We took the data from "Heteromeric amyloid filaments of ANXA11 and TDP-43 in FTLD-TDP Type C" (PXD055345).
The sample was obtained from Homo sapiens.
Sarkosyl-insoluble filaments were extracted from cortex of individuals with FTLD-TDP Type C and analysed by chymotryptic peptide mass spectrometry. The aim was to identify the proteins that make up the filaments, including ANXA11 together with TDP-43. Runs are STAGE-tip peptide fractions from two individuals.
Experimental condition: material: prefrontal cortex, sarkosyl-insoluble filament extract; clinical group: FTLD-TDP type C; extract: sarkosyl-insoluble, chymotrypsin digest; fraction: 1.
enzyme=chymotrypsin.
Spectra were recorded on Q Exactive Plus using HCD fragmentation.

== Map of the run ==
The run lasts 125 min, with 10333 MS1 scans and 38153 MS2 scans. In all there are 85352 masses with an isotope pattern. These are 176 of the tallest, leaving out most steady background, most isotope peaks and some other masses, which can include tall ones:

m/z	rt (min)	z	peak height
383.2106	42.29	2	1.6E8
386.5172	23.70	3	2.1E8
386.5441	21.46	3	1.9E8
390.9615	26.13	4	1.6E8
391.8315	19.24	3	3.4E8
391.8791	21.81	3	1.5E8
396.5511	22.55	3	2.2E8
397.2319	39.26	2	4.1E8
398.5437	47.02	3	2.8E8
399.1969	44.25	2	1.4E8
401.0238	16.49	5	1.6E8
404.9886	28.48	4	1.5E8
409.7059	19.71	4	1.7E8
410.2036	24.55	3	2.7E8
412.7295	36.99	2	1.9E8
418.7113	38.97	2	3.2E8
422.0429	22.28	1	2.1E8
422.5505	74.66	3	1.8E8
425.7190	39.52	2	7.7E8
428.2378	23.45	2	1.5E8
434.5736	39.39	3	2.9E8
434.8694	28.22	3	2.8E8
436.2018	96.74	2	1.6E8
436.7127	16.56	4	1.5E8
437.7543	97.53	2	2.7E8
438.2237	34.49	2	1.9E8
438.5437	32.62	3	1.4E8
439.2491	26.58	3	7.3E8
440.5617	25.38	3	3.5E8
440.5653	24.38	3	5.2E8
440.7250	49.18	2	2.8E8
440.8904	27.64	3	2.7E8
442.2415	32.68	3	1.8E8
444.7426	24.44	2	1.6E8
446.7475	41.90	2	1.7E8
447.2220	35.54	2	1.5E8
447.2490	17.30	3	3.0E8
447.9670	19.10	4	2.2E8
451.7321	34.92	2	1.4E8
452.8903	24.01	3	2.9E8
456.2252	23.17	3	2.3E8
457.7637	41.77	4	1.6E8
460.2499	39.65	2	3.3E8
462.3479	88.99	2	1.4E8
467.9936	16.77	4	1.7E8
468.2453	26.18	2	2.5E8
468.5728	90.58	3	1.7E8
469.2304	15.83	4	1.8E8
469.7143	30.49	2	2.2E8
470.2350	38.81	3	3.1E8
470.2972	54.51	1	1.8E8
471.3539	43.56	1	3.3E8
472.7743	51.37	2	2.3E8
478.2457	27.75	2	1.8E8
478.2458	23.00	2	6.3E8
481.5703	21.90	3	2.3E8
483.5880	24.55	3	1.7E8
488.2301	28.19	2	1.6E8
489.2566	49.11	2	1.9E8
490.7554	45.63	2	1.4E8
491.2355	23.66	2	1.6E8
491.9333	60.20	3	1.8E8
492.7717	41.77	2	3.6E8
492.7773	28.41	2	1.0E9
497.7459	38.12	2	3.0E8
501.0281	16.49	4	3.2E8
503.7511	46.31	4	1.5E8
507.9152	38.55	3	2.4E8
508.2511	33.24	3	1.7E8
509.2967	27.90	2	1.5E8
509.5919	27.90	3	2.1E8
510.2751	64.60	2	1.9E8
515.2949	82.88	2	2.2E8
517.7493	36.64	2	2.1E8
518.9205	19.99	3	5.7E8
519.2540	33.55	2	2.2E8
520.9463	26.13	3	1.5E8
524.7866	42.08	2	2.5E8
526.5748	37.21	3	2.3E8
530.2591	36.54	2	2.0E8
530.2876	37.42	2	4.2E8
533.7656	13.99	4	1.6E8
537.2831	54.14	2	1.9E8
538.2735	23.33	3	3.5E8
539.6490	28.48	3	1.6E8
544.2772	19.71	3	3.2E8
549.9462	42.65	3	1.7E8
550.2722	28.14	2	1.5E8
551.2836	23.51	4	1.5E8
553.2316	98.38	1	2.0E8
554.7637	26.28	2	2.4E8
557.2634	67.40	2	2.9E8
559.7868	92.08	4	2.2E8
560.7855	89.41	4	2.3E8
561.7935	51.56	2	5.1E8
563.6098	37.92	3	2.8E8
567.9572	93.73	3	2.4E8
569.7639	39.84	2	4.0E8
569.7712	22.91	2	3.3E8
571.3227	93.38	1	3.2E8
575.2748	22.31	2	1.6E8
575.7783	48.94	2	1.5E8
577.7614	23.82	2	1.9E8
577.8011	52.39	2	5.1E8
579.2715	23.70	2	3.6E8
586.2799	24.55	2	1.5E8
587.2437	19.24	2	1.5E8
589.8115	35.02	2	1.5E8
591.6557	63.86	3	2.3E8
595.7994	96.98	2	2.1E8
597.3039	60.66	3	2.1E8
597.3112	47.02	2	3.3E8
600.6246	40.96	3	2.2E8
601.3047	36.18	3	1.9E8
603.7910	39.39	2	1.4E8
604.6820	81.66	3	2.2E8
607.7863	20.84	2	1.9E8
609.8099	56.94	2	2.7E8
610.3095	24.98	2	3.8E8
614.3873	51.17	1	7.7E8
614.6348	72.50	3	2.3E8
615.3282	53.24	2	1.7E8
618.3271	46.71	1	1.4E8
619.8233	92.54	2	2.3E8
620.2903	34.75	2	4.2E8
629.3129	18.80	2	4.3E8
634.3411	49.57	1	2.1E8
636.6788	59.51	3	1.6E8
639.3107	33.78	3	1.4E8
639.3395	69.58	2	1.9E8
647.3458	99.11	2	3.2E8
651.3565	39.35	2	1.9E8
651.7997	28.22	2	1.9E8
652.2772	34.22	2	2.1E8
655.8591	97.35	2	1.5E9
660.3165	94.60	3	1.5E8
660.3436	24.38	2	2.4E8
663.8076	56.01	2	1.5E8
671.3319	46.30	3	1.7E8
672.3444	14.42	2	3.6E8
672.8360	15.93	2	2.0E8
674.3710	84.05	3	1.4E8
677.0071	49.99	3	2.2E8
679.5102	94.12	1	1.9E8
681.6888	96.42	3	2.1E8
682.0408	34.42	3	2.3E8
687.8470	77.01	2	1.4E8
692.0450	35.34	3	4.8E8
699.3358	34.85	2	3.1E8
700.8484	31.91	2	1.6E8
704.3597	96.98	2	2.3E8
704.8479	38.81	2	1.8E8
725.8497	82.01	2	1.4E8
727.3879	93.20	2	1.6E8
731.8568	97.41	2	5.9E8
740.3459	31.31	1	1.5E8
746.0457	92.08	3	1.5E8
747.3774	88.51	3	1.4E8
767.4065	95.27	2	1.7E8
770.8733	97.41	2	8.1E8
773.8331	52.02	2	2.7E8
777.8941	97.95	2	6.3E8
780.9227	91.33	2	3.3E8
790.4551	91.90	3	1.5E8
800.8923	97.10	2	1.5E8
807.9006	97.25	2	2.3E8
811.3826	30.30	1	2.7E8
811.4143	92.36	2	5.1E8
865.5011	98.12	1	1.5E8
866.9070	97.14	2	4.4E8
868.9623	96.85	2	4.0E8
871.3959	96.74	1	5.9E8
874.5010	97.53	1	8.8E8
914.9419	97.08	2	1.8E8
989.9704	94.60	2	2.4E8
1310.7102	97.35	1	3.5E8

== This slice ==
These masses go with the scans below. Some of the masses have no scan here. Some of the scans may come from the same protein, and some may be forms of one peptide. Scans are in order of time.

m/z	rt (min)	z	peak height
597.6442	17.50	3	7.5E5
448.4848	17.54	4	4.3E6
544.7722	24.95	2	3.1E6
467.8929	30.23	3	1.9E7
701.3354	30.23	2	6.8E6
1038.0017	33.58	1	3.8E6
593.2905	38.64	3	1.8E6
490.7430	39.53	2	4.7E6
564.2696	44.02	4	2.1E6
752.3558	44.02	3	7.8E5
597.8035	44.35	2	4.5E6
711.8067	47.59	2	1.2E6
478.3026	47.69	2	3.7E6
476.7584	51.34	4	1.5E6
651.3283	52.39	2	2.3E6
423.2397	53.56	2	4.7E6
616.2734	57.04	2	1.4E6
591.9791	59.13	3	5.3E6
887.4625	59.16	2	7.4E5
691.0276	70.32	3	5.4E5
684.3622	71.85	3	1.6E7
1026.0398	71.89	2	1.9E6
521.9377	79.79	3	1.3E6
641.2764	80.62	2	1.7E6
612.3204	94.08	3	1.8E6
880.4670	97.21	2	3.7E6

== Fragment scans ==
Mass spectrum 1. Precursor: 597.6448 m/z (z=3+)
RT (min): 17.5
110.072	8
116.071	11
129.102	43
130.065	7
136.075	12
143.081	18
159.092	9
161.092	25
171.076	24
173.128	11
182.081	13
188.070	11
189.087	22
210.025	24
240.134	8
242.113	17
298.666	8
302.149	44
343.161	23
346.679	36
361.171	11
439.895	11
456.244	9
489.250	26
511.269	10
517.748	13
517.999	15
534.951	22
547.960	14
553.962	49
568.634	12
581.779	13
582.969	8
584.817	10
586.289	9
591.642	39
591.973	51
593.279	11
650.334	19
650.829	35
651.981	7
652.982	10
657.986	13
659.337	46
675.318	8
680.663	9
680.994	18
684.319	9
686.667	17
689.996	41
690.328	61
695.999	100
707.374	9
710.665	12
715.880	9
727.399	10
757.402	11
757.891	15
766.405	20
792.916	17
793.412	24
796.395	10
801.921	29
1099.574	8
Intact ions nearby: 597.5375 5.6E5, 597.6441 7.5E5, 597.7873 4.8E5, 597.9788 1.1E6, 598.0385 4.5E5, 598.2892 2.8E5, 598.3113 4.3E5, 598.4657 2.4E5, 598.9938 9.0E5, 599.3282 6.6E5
Interpreted peaks: 161.092 [a2], 171.076 [b2-H2O], 189.087 [b2], 242.113 [b3-H2O], 343.161 [b4-H2O], 346.679 [y5 2+], 361.171 [b4], 456.244 [b5-H2O], 489.250 [y7 2+], 511.269 [y12 3+], 534.951 [y13 3+], 568.634 [y14 3+], 591.642 [p-H2O 3+], 591.973 [p-NH3 3+], 650.334 [y10-H2O 2+], 650.829 [y10-NH3 2+], 659.337 [y10 2+], 675.318 [y5-NH3], 715.880 [y11 2+], 757.402 [y12-H2O 2+], 757.891 [y12-NH3 2+], 766.405 [y12 2+], 792.916 [y13-H2O 2+], 793.412 [y13-NH3 2+], 801.921 [y13 2+], 1099.574 [b10]
What it could be:
#1 STATIPKDRETRERM, 90%

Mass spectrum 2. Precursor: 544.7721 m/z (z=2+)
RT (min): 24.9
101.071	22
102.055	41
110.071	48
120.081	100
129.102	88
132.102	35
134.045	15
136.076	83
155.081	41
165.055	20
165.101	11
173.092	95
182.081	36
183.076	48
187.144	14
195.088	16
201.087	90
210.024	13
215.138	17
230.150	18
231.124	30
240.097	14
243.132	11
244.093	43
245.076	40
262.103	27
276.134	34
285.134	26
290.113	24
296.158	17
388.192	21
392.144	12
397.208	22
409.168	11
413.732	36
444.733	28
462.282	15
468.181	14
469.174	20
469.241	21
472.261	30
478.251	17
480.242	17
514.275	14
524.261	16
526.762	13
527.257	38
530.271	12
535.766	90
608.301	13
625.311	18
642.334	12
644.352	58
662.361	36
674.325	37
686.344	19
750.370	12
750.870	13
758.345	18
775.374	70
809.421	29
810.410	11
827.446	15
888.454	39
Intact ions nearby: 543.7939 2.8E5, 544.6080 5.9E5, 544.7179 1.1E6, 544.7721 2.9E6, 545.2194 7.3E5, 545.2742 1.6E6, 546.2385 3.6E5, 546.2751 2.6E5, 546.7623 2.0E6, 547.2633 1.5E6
Interpreted peaks: 101.071 [imm Q], 102.055 [a1], 110.071 [imm H], 120.081 [imm F], 134.045 [y1], 173.092 [a2], 183.076 [b2-H2O], 187.144 [LT-CO internal], 201.087 [b2], 215.138 [LT internal], 230.150 [TK internal], 244.093 [y2-H2O], 245.076 [y2-NH3], 262.103 [y2], 276.134 [FQ internal], 285.134 [HF internal], 296.158 [b3-H2O], 388.192 [y6 2+], 392.144 [y3-NH3], 397.208 [b4-H2O], 409.168 [y3], 444.733 [y7 2+], 469.241 [b8-H2O 2+], 478.251 [b8 2+], 514.275 [TKHF internal], 535.766 [p-H2O 2+], 662.361 [b6-H2O], 674.325 [y5], 758.345 [y6-NH3], 775.374 [y6], 809.421 [b7-H2O], 810.410 [b7-NH3], 827.446 [b7], 888.454 [y7]
What it could be:
#1 EALTKHFQD, 99%

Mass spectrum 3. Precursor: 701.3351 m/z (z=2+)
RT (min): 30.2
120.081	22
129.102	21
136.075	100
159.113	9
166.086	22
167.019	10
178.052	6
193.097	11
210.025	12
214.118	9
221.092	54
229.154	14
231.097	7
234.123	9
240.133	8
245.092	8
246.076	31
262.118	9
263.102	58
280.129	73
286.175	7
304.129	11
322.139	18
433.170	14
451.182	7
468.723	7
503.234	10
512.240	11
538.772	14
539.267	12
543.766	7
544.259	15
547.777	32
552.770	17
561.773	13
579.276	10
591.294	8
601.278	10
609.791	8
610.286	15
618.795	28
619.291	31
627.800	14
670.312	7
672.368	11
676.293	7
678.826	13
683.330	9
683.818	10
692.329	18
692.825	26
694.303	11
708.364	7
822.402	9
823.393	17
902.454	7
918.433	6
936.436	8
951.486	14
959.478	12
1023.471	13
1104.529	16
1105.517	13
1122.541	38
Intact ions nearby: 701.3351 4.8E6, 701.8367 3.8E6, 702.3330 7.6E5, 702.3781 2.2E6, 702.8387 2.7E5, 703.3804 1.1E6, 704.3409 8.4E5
Interpreted peaks: 120.081 [imm F], 136.075 [imm Y], 166.086 [y1], 193.097 [a2], 214.118 [VN internal], 221.092 [b2], 231.097 [TE internal], 262.118 [y2-H2O], 263.102 [y2-NH3], 280.129 [y2], 304.129 [b3-H2O], 322.139 [b3], 433.170 [b4-H2O], 451.182 [b4], 468.723 [b8 2+], 503.234 [b9-H2O 2+], 512.240 [b9 2+], 552.770 [b10-H2O 2+], 561.773 [b10 2+], 579.276 [b5], 591.294 [y10 2+], 609.791 [b11-H2O 2+], 610.286 [b11-NH3 2+], 618.795 [b11 2+], 676.293 [b6-H2O], 692.329 [p-H2O 2+], 692.825 [p-NH3 2+], 694.303 [b6], 708.364 [y6], 822.402 [b7], 823.393 [y7], 918.433 [b8-H2O], 936.436 [b8], 951.486 [y8], 1023.471 [b9], 1104.529 [b10-H2O], 1105.517 [b10-NH3], 1122.541 [b10]
What it could be:
#1 YGTEKDKNSVNF, 99%

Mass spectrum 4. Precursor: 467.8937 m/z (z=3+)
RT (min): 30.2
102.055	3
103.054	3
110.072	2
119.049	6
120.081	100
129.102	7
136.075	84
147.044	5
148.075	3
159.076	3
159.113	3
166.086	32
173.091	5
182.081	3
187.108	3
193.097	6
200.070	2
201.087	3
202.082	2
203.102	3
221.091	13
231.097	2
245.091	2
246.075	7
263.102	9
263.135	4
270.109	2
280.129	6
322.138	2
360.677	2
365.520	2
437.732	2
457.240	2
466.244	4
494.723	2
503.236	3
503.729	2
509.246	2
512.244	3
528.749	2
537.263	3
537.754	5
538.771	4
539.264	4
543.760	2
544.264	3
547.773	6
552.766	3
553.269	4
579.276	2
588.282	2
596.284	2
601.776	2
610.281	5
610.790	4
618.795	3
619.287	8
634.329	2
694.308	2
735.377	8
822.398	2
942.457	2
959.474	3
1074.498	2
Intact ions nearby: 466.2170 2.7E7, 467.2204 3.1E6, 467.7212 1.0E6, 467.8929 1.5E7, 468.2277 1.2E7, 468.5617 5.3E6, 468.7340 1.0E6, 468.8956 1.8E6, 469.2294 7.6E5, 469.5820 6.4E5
The same neutral mass as scan 3, in a different charge state and at about the same time. The peaks in common include scan 3's b3, b5, b6, b7, b9 2+, b11 2+, y1 and y2.
Interpreted peaks: 102.055 [imm E], 120.081 [imm F], 136.075 [imm Y], 148.075 [y1-H2O], 159.076 [GT internal], 159.113 [SV-CO internal], 166.086 [y1], 187.108 [SV internal], 193.097 [a2], 202.082 [NS internal], 203.102 [TE-CO internal], 221.091 [b2], 231.097 [TE internal], 263.102 [y2-NH3], 280.129 [y2], 322.138 [b3], 503.236 [b9-H2O 2+], 503.729 [b9-NH3 2+], 512.244 [b9 2+], 552.766 [b10-H2O 2+], 579.276 [b5], 610.281 [b11-NH3 2+], 618.795 [b11 2+], 694.308 [b6], 822.398 [b7]
What it could be:
#1 YGTEKDKNSVNF, 99%

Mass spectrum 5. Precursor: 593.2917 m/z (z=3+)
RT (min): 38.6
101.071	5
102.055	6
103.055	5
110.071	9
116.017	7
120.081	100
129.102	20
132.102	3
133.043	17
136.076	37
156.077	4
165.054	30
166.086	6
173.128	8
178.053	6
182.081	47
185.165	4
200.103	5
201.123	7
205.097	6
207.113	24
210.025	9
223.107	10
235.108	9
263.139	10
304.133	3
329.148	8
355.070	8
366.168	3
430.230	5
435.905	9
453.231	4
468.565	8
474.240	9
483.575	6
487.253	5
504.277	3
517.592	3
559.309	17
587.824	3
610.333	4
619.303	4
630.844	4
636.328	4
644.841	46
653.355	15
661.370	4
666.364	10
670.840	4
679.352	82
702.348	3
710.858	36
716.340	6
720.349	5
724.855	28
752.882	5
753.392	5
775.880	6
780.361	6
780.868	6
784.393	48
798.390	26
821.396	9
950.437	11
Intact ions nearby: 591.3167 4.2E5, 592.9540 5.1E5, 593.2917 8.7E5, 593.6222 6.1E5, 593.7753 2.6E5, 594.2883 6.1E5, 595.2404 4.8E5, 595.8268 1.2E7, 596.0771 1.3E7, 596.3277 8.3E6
Interpreted peaks: 120.081 [imm F], 133.043 [imm C(cam)], 136.076 [imm Y], 182.081 [y1], 223.107 [a2], 329.148 [y2], 559.309 [b9 2+], 587.824 [b10 2+], 636.328 [b11-NH3 2+], 644.841 [b11 2+], 716.340 [b12-NH3 2+], 724.855 [b12 2+], 798.390 [b13 2+]
What it could be:
#1 SYIRKTRPDGNC[Carbamidomethyl]FY as its M+1 isotope, 90%

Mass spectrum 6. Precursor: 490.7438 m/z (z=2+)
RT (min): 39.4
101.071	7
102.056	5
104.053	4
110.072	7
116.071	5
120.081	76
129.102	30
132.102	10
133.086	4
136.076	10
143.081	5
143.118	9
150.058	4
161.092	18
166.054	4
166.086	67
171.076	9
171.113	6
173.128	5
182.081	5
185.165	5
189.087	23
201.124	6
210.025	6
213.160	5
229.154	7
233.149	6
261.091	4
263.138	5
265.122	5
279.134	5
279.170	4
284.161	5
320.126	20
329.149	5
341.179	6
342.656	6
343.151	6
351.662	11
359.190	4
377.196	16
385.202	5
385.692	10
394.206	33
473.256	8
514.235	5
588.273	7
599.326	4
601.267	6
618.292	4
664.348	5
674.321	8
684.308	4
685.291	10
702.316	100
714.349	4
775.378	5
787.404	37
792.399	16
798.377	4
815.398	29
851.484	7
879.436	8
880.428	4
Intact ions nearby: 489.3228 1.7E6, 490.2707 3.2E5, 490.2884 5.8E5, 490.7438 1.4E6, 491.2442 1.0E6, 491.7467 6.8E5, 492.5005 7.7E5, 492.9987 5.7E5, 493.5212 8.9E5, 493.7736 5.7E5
Interpreted peaks: 101.071 [imm Q], 120.081 [imm F], 161.092 [a2], 166.086 [y1], 171.076 [b2-H2O], 189.087 [b2], 279.170 [y2], 342.656 [b6-H2O 2+], 343.151 [b6-NH3 2+], 351.662 [b6 2+], 514.235 [QRDN internal], 588.273 [b5], 674.321 [a6], 684.308 [b6-H2O], 685.291 [b6-NH3], 702.316 [b6], 775.378 [y6-NH3], 787.404 [a7], 792.399 [y6], 798.377 [b7-NH3], 815.398 [b7], 879.436 [y7]
What it could be:
#1 TSQRDNIF, 99%

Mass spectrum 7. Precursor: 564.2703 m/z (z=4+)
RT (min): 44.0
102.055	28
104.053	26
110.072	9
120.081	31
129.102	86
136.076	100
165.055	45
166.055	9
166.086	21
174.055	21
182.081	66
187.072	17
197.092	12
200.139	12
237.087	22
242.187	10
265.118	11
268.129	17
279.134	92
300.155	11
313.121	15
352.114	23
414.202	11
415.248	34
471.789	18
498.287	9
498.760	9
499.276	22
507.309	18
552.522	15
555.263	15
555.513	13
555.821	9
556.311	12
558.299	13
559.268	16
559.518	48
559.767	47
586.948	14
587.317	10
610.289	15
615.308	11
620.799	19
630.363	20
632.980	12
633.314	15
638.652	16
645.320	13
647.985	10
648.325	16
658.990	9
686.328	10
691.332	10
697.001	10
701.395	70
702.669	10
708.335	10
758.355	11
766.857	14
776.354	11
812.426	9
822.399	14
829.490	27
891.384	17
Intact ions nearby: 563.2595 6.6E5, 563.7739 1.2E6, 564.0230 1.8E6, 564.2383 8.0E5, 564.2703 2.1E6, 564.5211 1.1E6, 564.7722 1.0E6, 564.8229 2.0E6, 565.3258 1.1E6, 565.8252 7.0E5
Interpreted peaks: 102.055 [a1], 104.053 [imm M], 136.076 [imm Y], 182.081 [y1], 313.121 [y2], 414.202 [b10 3+], 498.760 [b8 2+], 559.767 [p-H2O 4+], 620.799 [b10 2+], 647.985 [b17 3+], 648.325 [b17 3+ 13C], 686.328 [b11 2+], 758.355 [b13 2+], 822.399 [b14 2+]
What it could be:
#1 ERRDVKPDEDMSGKNIAMY, 90%

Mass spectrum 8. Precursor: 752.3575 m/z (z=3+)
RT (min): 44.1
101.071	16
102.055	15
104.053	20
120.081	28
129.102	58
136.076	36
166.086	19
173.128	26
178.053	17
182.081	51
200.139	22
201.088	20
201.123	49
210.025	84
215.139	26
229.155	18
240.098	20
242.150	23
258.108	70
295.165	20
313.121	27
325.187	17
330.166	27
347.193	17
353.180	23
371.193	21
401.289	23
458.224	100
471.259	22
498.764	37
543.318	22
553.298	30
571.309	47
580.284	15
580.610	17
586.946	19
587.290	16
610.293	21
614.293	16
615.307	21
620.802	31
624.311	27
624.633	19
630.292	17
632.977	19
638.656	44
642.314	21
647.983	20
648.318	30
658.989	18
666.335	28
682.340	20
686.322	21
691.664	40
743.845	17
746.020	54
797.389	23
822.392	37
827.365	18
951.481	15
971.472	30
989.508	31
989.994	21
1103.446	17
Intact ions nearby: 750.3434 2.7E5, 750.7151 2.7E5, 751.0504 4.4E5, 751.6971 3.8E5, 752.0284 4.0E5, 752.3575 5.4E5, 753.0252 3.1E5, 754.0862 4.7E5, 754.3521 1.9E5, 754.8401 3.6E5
Interpreted peaks: 102.055 [a1], 104.053 [imm M], 136.076 [imm Y], 182.081 [y1], 313.121 [y2], 498.764 [b8 2+], 620.802 [b10 2+], 686.322 [b11 2+], 746.020 [p-H2O 3+], 822.392 [b14 2+], 971.472 [b17 2+]
What it could be:
#1 ERRDVKPDEDMSGKNIAMY as its M+1 isotope, 90%

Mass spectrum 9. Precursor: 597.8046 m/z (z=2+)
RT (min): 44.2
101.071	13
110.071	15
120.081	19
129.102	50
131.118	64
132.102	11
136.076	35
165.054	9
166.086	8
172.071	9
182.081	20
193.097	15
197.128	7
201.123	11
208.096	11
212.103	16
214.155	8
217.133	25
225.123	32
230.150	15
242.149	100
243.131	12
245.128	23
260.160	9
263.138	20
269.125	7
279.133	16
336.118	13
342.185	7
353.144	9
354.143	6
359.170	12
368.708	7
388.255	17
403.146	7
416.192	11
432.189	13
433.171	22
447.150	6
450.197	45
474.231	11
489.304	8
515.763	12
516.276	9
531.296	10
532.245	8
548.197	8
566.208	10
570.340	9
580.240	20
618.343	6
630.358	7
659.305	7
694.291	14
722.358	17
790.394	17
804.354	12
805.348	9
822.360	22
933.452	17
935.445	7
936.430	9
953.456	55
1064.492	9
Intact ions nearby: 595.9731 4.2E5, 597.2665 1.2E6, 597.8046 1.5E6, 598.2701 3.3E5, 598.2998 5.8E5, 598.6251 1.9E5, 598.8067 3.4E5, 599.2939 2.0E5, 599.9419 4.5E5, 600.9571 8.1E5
Interpreted peaks: 101.071 [imm Q], 132.102 [y1], 136.076 [imm Y], 214.155 [a2], 225.123 [b2-NH3], 242.149 [b2], 243.131 [y2-NH3], 260.160 [y2], 336.118 [YGD internal], 388.255 [y3], 403.146 [GDET internal], 489.304 [y4], 618.343 [y5], 790.394 [y7], 935.445 [b8], 936.430 [y8-NH3], 953.456 [y8], 1064.492 [y9-NH3]
What it could be:
#1 LQYGDETKQL, 99%

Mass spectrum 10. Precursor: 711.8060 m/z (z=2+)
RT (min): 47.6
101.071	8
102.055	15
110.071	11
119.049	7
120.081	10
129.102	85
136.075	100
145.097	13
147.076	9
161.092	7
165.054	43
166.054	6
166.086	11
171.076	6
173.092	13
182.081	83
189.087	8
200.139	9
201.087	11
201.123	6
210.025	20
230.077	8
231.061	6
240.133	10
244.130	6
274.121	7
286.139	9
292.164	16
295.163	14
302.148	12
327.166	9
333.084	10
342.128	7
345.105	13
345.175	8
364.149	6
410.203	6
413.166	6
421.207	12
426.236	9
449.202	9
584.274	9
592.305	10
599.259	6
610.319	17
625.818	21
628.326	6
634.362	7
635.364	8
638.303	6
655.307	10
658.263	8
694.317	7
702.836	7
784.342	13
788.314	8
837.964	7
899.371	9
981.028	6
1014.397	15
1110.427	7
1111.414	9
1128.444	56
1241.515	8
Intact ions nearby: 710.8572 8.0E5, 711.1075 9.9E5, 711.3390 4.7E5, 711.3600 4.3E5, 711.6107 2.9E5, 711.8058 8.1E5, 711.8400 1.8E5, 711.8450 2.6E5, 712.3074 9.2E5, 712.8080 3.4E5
Interpreted peaks: 102.055 [imm E], 136.075 [imm Y], 182.081 [y1], 292.164 [b2], 295.163 [y2], 345.105 [DDN internal], 364.149 [EYA internal], 421.207 [b3], 584.274 [b4], 655.307 [b5], 784.342 [b6], 899.371 [b7], 1014.397 [b8], 1110.427 [b9-H2O], 1111.414 [b9-NH3], 1128.444 [b9], 1241.515 [b10]
What it could be:
#1 YKEYAEDDNIY, 99%

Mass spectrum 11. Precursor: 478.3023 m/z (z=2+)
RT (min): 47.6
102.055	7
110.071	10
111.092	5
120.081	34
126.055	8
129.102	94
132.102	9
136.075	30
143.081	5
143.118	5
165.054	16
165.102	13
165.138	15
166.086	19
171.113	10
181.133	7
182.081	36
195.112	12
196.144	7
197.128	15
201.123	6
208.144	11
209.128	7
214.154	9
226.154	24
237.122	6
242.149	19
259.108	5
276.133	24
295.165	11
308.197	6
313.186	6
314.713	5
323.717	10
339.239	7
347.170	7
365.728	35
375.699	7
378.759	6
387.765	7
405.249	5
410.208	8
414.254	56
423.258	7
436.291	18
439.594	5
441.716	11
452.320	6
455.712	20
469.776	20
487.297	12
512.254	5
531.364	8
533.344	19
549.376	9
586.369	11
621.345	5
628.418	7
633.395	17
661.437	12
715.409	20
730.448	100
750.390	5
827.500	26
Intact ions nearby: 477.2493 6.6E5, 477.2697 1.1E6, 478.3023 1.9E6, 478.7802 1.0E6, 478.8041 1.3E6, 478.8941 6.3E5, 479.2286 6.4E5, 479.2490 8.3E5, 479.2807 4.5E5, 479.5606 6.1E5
Interpreted peaks: 136.075 [imm Y], 182.081 [y1], 195.112 [PP internal], 208.144 [b2-H2O], 209.128 [b2-NH3], 226.154 [b2], 295.165 [y2], 308.197 [PPI internal], 339.239 [PIK internal], 365.728 [y6 2+], 378.759 [b7-H2O 2+], 387.765 [b7 2+], 405.249 [y3-H2O], 414.254 [y7 2+], 423.258 [y3], 436.291 [PPIK internal], 452.320 [PIKL internal], 533.344 [b5], 549.376 [PPIKL internal], 633.395 [y5], 661.437 [b6], 730.448 [y6], 827.500 [y7]
What it could be:
#1 KPPPIKLY, 99%

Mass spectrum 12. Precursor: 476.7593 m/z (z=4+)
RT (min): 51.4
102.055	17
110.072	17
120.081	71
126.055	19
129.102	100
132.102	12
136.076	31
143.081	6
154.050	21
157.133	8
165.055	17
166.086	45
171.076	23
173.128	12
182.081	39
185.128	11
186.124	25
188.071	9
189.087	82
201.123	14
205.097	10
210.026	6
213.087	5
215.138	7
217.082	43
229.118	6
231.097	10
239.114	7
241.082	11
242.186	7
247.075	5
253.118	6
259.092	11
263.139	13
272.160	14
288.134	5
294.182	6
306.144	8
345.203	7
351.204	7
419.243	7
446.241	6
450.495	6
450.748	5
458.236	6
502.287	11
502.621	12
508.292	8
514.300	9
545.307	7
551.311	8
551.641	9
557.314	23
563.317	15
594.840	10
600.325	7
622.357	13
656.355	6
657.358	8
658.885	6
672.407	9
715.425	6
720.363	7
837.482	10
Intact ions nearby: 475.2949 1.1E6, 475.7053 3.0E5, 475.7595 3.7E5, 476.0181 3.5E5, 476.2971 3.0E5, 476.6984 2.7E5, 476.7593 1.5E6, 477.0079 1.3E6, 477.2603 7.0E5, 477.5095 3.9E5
Interpreted peaks: 102.055 [imm E], 110.072 [imm H], 120.081 [imm F], 166.086 [y1], 189.087 [a2], 217.082 [b2], 272.160 [GTL internal], 294.182 [y2], 351.204 [y3], 419.243 [y8 2+], 563.317 [y15 3+], 594.840 [y11 2+], 622.357 [y6], 658.885 [y12 2+], 715.425 [y13 2+], 837.482 [y8]
What it could be:
#1 SEEELKTHISKGTLGKF, 99%

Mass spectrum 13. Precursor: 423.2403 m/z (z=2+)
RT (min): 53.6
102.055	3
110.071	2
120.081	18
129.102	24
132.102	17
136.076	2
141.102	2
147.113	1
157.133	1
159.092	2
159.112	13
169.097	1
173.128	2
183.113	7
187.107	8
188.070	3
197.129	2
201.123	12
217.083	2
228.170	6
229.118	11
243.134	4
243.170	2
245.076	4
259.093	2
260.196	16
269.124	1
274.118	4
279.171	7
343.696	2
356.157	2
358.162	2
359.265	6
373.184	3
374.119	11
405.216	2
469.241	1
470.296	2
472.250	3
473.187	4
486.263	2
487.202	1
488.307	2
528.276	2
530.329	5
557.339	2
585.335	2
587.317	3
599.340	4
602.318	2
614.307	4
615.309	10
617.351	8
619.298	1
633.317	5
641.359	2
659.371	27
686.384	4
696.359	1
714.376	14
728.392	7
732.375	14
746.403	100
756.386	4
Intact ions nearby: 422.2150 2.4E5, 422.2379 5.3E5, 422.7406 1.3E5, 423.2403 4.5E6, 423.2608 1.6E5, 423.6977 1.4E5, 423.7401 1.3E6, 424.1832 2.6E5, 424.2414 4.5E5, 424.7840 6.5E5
Interpreted peaks: 102.055 [imm E], 132.102 [y1], 159.112 [a2], 169.097 [b2-H2O], 187.107 [b2], 217.083 [SE internal], 243.134 [y2-H2O], 373.184 [SER internal], 472.250 [b4], 486.263 [SERL internal], 528.276 [ERLE internal], 530.329 [y4], 557.339 [a5], 585.335 [b5], 641.359 [y5-H2O], 659.371 [y5], 686.384 [a6], 696.359 [b6-H2O], 714.376 [b6], 728.392 [y6-H2O], 746.403 [y6]
What it could be:
#1 VSERLEL, 98%
Looks chimeric with: LDEEVKL, charge 2, m/z 423.23; its peaks: 229.118 [b2], 260.196 [y2], 358.162 [b3], 359.265 [y3], 487.202 [b4], 488.307 [y4], 617.351 [y5], 732.375 [y6]

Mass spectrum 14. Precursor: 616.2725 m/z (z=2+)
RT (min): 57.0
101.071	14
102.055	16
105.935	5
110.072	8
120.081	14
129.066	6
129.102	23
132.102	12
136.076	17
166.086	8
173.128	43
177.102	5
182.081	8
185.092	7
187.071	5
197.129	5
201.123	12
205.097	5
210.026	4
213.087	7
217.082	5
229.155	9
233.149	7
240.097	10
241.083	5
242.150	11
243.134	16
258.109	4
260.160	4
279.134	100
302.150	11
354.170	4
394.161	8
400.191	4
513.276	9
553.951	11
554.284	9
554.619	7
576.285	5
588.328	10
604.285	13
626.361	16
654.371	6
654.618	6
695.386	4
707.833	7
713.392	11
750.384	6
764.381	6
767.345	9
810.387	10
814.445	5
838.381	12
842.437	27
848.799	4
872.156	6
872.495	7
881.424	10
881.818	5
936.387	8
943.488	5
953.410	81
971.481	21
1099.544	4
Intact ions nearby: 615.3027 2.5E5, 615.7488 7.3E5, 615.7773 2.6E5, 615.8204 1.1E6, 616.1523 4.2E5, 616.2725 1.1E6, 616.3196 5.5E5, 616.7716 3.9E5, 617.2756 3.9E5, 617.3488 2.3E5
Interpreted peaks: 102.055 [imm E], 120.081 [imm F], 136.076 [imm Y], 182.081 [y1], 279.134 [y2], 394.161 [y3], 400.191 [b3], 576.285 [a5], 604.285 [b5], 767.345 [b6], 810.387 [a7], 838.381 [b7], 936.387 [b8-NH3], 953.410 [b8]
What it could be:
#1 RNEGFYADPY, 99%

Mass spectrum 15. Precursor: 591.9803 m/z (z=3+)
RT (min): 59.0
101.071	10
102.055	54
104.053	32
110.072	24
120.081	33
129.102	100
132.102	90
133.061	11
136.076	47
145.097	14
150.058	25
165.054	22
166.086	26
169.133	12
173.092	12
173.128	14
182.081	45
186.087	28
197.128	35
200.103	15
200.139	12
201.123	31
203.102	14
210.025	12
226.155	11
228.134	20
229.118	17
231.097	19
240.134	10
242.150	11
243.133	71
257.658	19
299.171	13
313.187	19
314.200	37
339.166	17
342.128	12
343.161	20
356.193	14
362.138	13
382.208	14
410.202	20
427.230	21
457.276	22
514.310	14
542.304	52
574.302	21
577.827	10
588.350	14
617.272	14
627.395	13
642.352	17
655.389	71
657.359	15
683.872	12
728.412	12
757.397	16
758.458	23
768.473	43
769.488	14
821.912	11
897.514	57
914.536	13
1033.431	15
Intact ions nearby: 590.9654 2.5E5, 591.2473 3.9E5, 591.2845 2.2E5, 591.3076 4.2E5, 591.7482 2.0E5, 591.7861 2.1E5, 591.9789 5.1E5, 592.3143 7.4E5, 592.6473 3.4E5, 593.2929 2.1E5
Interpreted peaks: 101.071 [imm Q], 102.055 [imm E], 132.102 [y1], 243.133 [y2-H2O], 514.310 [a5], 542.304 [b5], 577.827 [b10 2+], 627.395 [a6], 642.352 [b11 2+], 655.389 [b6], 683.872 [b12-H2O 2+], 757.397 [b13 2+], 768.473 [b7], 821.912 [b14 2+], 897.514 [b8]
What it could be:
#1 GSRQIILEKEETEEL, 99%

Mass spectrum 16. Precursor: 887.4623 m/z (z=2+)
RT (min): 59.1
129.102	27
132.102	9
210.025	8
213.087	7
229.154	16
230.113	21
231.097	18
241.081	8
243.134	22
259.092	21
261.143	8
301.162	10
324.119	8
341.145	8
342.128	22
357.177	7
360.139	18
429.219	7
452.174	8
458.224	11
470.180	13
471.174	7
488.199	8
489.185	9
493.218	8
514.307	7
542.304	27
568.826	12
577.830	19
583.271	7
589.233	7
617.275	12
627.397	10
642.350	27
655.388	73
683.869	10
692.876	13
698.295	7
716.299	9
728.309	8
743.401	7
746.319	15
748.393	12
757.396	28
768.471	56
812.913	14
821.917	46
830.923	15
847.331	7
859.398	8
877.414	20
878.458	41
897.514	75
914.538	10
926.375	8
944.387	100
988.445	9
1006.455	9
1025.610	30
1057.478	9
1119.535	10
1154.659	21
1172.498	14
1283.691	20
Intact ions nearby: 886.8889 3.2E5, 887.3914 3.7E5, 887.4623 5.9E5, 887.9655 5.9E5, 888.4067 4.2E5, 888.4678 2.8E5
The same neutral mass as scan 15, in a different charge state and at about the same time. Recurring here: scan 15's b6, b7, b8, b10 2+, b11 2+, b13 2+, b14 2+ and y1.
Interpreted peaks: 132.102 [y1], 213.087 [ET-H2O internal], 231.097 [ET internal], 241.081 [EE-H2O internal], 243.134 [y2-H2O], 259.092 [EE internal], 261.143 [y2], 301.162 [b3], 342.128 [EET-H2O internal], 360.139 [EET internal], 429.219 [b4], 489.185 [EETE internal], 514.307 [a5], 542.304 [b5], 568.826 [b10-H2O 2+], 577.830 [b10 2+], 627.397 [a6], 642.350 [b11 2+], 655.388 [b6], 683.869 [b12-H2O 2+], 692.876 [b12 2+], 748.393 [b13-H2O 2+], 757.396 [b13 2+], 768.471 [b7], 812.913 [b14-H2O 2+], 821.917 [b14 2+], 859.398 [y7-H2O], 877.414 [y7], 878.458 [p-H2O 2+], 897.514 [b8], 988.445 [y8-H2O], 1006.455 [y8], 1025.610 [b9], 1119.535 [y9], 1154.659 [b10], 1283.691 [b11]
What it could be:
#1 GSRQIILEKEETEEL, 99%

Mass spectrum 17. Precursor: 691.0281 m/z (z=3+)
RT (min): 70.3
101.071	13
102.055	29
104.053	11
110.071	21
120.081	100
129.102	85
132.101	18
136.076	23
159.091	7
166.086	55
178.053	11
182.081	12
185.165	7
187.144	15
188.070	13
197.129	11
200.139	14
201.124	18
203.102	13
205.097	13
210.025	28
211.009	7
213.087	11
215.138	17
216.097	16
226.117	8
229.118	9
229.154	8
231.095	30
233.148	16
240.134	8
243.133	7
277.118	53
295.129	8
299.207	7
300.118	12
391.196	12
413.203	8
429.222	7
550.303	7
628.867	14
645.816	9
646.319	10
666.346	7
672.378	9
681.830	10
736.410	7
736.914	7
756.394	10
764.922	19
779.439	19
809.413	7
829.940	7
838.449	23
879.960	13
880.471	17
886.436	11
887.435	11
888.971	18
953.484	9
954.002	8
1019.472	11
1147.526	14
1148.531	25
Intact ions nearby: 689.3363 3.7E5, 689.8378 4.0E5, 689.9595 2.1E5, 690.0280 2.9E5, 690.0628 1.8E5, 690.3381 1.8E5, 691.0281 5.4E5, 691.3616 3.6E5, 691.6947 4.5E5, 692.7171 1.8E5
Interpreted peaks: 101.071 [imm Q], 102.055 [imm E], 120.081 [imm F], 166.086 [y1], 200.139 [b2], 277.118 [y2-H2O], 295.129 [y2], 299.207 [b3], 628.867 [b12 2+], 672.378 [b13 2+], 736.410 [b14 2+], 736.914 [b14 2+ 13C], 756.394 [b15-NH3 2+], 764.922 [b15 2+], 829.940 [b16-NH3 2+], 838.449 [b16 2+], 879.960 [b17-H2O 2+], 880.471 [b17-NH3 2+], 888.971 [b17 2+], 953.484 [b18 2+]
What it could be:
#1 KAVSAKSKEDLVSQGFTEF, 99%

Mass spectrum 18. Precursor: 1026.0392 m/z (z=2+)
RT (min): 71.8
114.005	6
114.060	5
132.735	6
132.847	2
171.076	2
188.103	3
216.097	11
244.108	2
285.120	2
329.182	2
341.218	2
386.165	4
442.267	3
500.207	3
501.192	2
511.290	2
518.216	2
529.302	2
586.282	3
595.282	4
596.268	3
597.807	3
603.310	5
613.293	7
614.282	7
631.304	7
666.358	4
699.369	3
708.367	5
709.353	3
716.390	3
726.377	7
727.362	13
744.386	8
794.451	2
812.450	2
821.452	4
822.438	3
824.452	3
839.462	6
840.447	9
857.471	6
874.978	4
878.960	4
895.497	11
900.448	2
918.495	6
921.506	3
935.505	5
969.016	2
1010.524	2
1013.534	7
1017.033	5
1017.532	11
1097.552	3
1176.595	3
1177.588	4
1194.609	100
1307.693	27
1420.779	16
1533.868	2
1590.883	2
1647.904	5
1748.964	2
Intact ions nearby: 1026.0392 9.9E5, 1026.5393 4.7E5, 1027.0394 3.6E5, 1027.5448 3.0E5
Interpreted peaks: 188.103 [a2], 216.097 [b2], 285.120 [b3-H2O], 329.182 [SQI internal], 341.218 [GGLL internal], 386.165 [b4-H2O], 500.207 [b6-H2O], 501.192 [b6-NH3], 518.216 [b6], 597.807 [y10 2+], 603.310 [a7], 613.293 [b7-H2O], 614.282 [b7-NH3], 631.304 [b7], 666.358 [y5], 716.390 [a8], 726.377 [b8-H2O], 727.362 [b8-NH3], 744.386 [b8], 794.451 [y6], 824.452 [y15 2+], 839.462 [b9-H2O], 840.447 [b9-NH3], 857.471 [b9], 874.978 [y16 2+], 878.960 [b17 2+], 895.497 [y7], 918.495 [y17 2+], 935.505 [b18 2+], 969.016 [y18 2+], 1010.524 [y8], 1017.033 [p-H2O 2+], 1017.532 [p-NH3 2+], 1097.552 [y9], 1176.595 [y10-H2O], 1177.588 [y10-NH3], 1194.609 [y10], 1307.693 [y11], 1420.779 [y12], 1533.868 [y13], 1590.883 [y14], 1647.904 [y15], 1748.964 [y16]
What it could be:
#1 NTSTGGLLLPSDTKRSQIY, 99%

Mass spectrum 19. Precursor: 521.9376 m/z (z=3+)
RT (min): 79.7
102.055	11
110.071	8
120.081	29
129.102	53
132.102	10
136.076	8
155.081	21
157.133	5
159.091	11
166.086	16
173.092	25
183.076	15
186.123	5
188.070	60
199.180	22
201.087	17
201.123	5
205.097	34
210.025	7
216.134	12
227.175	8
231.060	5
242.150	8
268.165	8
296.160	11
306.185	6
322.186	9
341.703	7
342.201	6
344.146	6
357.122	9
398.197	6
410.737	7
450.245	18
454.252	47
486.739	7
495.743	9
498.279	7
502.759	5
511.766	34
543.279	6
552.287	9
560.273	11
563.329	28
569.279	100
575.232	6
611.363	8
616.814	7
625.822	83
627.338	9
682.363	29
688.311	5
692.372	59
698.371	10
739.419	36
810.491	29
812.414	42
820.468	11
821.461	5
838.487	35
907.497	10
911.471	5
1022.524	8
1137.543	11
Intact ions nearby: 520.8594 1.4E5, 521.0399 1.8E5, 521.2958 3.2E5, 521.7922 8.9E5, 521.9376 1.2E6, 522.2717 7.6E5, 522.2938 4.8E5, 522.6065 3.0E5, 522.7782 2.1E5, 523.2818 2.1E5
Interpreted peaks: 102.055 [a1], 120.081 [imm F], 166.086 [y1], 173.092 [a2], 183.076 [b2-H2O], 199.180 [LL-CO internal], 201.087 [b2], 216.134 [SK internal], 227.175 [LL internal], 231.060 [DD internal], 242.150 [LQ internal], 296.160 [b3-H2O], 322.186 [y2], 342.201 [LLD internal], 344.146 [LDD internal], 410.737 [y6 2+], 450.245 [y3], 454.252 [y7 2+], 502.759 [y8-H2O 2+], 511.766 [y8 2+], 560.273 [y9-H2O 2+], 563.329 [y4], 569.279 [y9 2+], 616.814 [y10-H2O 2+], 625.822 [y10 2+], 682.363 [y11 2+], 692.372 [y5], 820.468 [y6], 907.497 [y7], 1022.524 [y8], 1137.543 [y9]
What it could be:
#1 EALLDDSKELQRF, 99%

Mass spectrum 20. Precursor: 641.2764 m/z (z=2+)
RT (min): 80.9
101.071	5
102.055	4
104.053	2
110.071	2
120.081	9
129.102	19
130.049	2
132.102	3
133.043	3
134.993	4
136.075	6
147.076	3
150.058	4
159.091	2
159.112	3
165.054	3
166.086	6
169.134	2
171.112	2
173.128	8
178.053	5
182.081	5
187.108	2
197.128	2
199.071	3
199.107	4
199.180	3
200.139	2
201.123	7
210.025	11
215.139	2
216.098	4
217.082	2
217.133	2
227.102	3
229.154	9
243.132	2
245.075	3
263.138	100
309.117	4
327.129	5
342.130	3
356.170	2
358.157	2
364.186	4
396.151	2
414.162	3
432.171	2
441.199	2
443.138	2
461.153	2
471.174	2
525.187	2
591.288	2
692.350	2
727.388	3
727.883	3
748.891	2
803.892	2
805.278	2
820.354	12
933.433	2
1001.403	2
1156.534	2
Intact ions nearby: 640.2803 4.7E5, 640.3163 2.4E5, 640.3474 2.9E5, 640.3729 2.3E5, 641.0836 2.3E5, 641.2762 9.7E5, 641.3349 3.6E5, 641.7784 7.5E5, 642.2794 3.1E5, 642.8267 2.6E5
Interpreted peaks: 101.071 [imm Q], 102.055 [a1], 120.081 [imm F], 166.086 [y1], 171.112 [TP-CO internal], 197.128 [LT-H2O internal], 199.071 [b2-H2O], 199.107 [TP internal], 215.139 [LT internal], 216.098 [SQ internal], 217.082 [b2], 243.132 [EL internal], 245.075 [ED internal], 263.138 [y2], 327.129 [b3-H2O], 364.186 [y3], 414.162 [b4-H2O], 432.171 [b4], 461.153 [SEDE internal], 805.278 [b7], 1001.403 [b9-H2O]
What it could be:
#1 ESQSEDELTPF, 99%

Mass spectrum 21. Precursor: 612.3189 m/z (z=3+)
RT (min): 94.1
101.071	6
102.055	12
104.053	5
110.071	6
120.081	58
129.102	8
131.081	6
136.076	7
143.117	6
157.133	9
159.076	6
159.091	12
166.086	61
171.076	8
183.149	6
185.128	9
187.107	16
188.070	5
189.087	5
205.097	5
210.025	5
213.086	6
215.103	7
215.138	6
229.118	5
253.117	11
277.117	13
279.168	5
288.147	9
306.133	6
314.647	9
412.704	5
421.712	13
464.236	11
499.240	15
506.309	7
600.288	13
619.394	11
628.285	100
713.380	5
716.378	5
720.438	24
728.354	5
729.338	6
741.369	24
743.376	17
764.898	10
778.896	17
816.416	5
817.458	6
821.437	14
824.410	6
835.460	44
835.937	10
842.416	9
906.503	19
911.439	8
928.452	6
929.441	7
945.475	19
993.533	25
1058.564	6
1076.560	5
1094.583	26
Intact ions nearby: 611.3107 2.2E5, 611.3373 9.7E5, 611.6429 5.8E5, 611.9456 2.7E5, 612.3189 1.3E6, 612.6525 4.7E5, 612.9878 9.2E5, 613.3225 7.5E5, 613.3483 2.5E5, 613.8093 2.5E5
Interpreted peaks: 102.055 [imm E], 104.053 [imm M], 120.081 [imm F], 131.081 [SA-CO internal], 157.133 [AL-CO internal], 159.076 [SA internal], 166.086 [y1], 171.076 [TS-H2O internal], 185.128 [AL internal], 189.087 [TS internal], 215.138 [IT internal], 279.168 [y2], 288.147 [b2], 306.133 [b5-NH3 2+], 314.647 [b5 2+], 412.704 [b7-H2O 2+], 421.712 [b7 2+], 499.240 [b4], 506.309 [y4], 600.288 [a5], 619.394 [y5], 628.285 [b5], 720.438 [y6], 741.369 [b6], 743.376 [b13 2+], 778.896 [b14 2+], 817.458 [y7-H2O], 824.410 [b7-H2O], 835.460 [y7], 842.416 [b7], 906.503 [y8], 911.439 [b8-H2O], 929.441 [b8], 993.533 [y9], 1076.560 [y10-H2O], 1094.583 [y10]
What it could be:
#1 RMPNEITSADTIRALF, 99%

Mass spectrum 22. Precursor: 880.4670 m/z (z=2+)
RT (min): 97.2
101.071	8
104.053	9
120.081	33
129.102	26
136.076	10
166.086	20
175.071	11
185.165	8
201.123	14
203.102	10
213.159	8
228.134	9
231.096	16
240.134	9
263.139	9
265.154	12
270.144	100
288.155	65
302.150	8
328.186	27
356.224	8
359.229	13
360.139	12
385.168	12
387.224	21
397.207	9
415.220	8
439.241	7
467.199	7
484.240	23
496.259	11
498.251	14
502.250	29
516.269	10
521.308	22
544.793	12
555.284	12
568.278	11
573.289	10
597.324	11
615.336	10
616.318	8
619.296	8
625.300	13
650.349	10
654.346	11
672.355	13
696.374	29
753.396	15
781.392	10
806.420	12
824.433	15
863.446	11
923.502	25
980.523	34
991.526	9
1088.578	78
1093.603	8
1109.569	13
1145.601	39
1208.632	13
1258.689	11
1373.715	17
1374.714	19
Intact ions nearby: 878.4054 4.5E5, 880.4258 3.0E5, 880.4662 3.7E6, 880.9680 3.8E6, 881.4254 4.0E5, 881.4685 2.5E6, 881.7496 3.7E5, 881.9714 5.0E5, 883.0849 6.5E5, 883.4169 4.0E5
Interpreted peaks: 101.071 [imm Q], 104.053 [imm M], 120.081 [imm F], 166.086 [y1], 175.071 [b2], 185.165 [LV-CO internal], 201.123 [SL internal], 213.159 [LV internal], 228.134 [QV internal], 265.154 [y2], 270.144 [b3-H2O], 288.155 [b3], 328.186 [LVD internal], 359.229 [a4], 387.224 [b4], 415.220 [SLVD internal], 484.240 [b5-H2O], 502.250 [b5], 521.308 [y4], 544.793 [y9 2+], 568.278 [PPLME internal], 597.324 [b6-H2O], 615.336 [b6], 650.349 [y5], 654.346 [b7-H2O], 672.355 [b7], 696.374 [PPLMEK internal], 781.392 [y6], 991.526 [y8], 1088.578 [y9], 1145.601 [y10], 1258.689 [y11], 1373.715 [y12], 1374.714 [y12 13C]
What it could be:
#1 SSLVDLGPPLMEKQVF, 99%

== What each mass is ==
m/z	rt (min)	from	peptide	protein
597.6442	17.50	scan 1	STATIPKDRETRERM	KIAA1217
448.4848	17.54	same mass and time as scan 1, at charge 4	STATIPKDRETRERM	KIAA1217
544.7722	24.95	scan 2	EALTKHFQD	XRCC6
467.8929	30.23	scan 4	YGTEKDKNSVNF	XRCC6
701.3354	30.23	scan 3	YGTEKDKNSVNF	XRCC6
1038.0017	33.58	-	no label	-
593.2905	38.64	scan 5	SYIRKTRPDGNC[Carbamidomethyl]FY as its M+1 isotope	OTUB1
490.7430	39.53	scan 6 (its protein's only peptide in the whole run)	TSQRDNIF	RRAGA (or a close relative) (rests on one peptide)
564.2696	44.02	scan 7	ERRDVKPDEDMSGKNIAMY	KIAA1217
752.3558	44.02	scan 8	ERRDVKPDEDMSGKNIAMY as its M+1 isotope	KIAA1217
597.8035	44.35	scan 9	LQYGDETKQL	KIAA1217
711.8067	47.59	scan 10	YKEYAEDDNIY	OTUB1
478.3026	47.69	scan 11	KPPPIKLY	XRCC6
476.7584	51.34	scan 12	SEEELKTHISKGTLGKF	XRCC6
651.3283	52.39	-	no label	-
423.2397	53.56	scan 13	VSERLEL	OTUB1
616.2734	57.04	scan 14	RNEGFYADPY	KIAA1217
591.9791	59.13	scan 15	GSRQIILEKEETEEL	XRCC6
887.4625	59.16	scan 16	GSRQIILEKEETEEL	XRCC6
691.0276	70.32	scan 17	KAVSAKSKEDLVSQGFTEF	OTUB1
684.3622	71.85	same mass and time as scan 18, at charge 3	NTSTGGLLLPSDTKRSQIY	XRCC6
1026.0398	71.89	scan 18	NTSTGGLLLPSDTKRSQIY	XRCC6
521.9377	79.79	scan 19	EALLDDSKELQRF	OTUB1
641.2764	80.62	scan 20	ESQSEDELTPF	XRCC6
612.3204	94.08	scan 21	RMPNEITSADTIRALF	KIAA1217
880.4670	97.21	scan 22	SSLVDLGPPLMEKQVF	KIAA1217

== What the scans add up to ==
- Scans 1, 7, 8, 9, 14, 21 and 22: 6 peptides of Sickle tail protein homolog (KIAA1217, Q5T5P2). These scans cover residues 189-214, 369-397, 531-546 and 549-563 of its 1943 residues.
- Scans 2, 3, 4, 11, 12, 15, 16, 18 and 20: 7 peptides of X-ray repair cross-complementing protein 6 (XRCC6, P12956). These scans cover residues 50-60, 88-99, 282-289, 304-337, 560-576 and 601-609 of its 609 residues.
- Scans 5, 10, 13, 17 and 19: 5 peptides of Ubiquitin thioesterase OTUB1 (OTUB1, Q96FW1). These scans cover residues 48-54, 58-68, 80-93 and 102-133 of its 271 residues.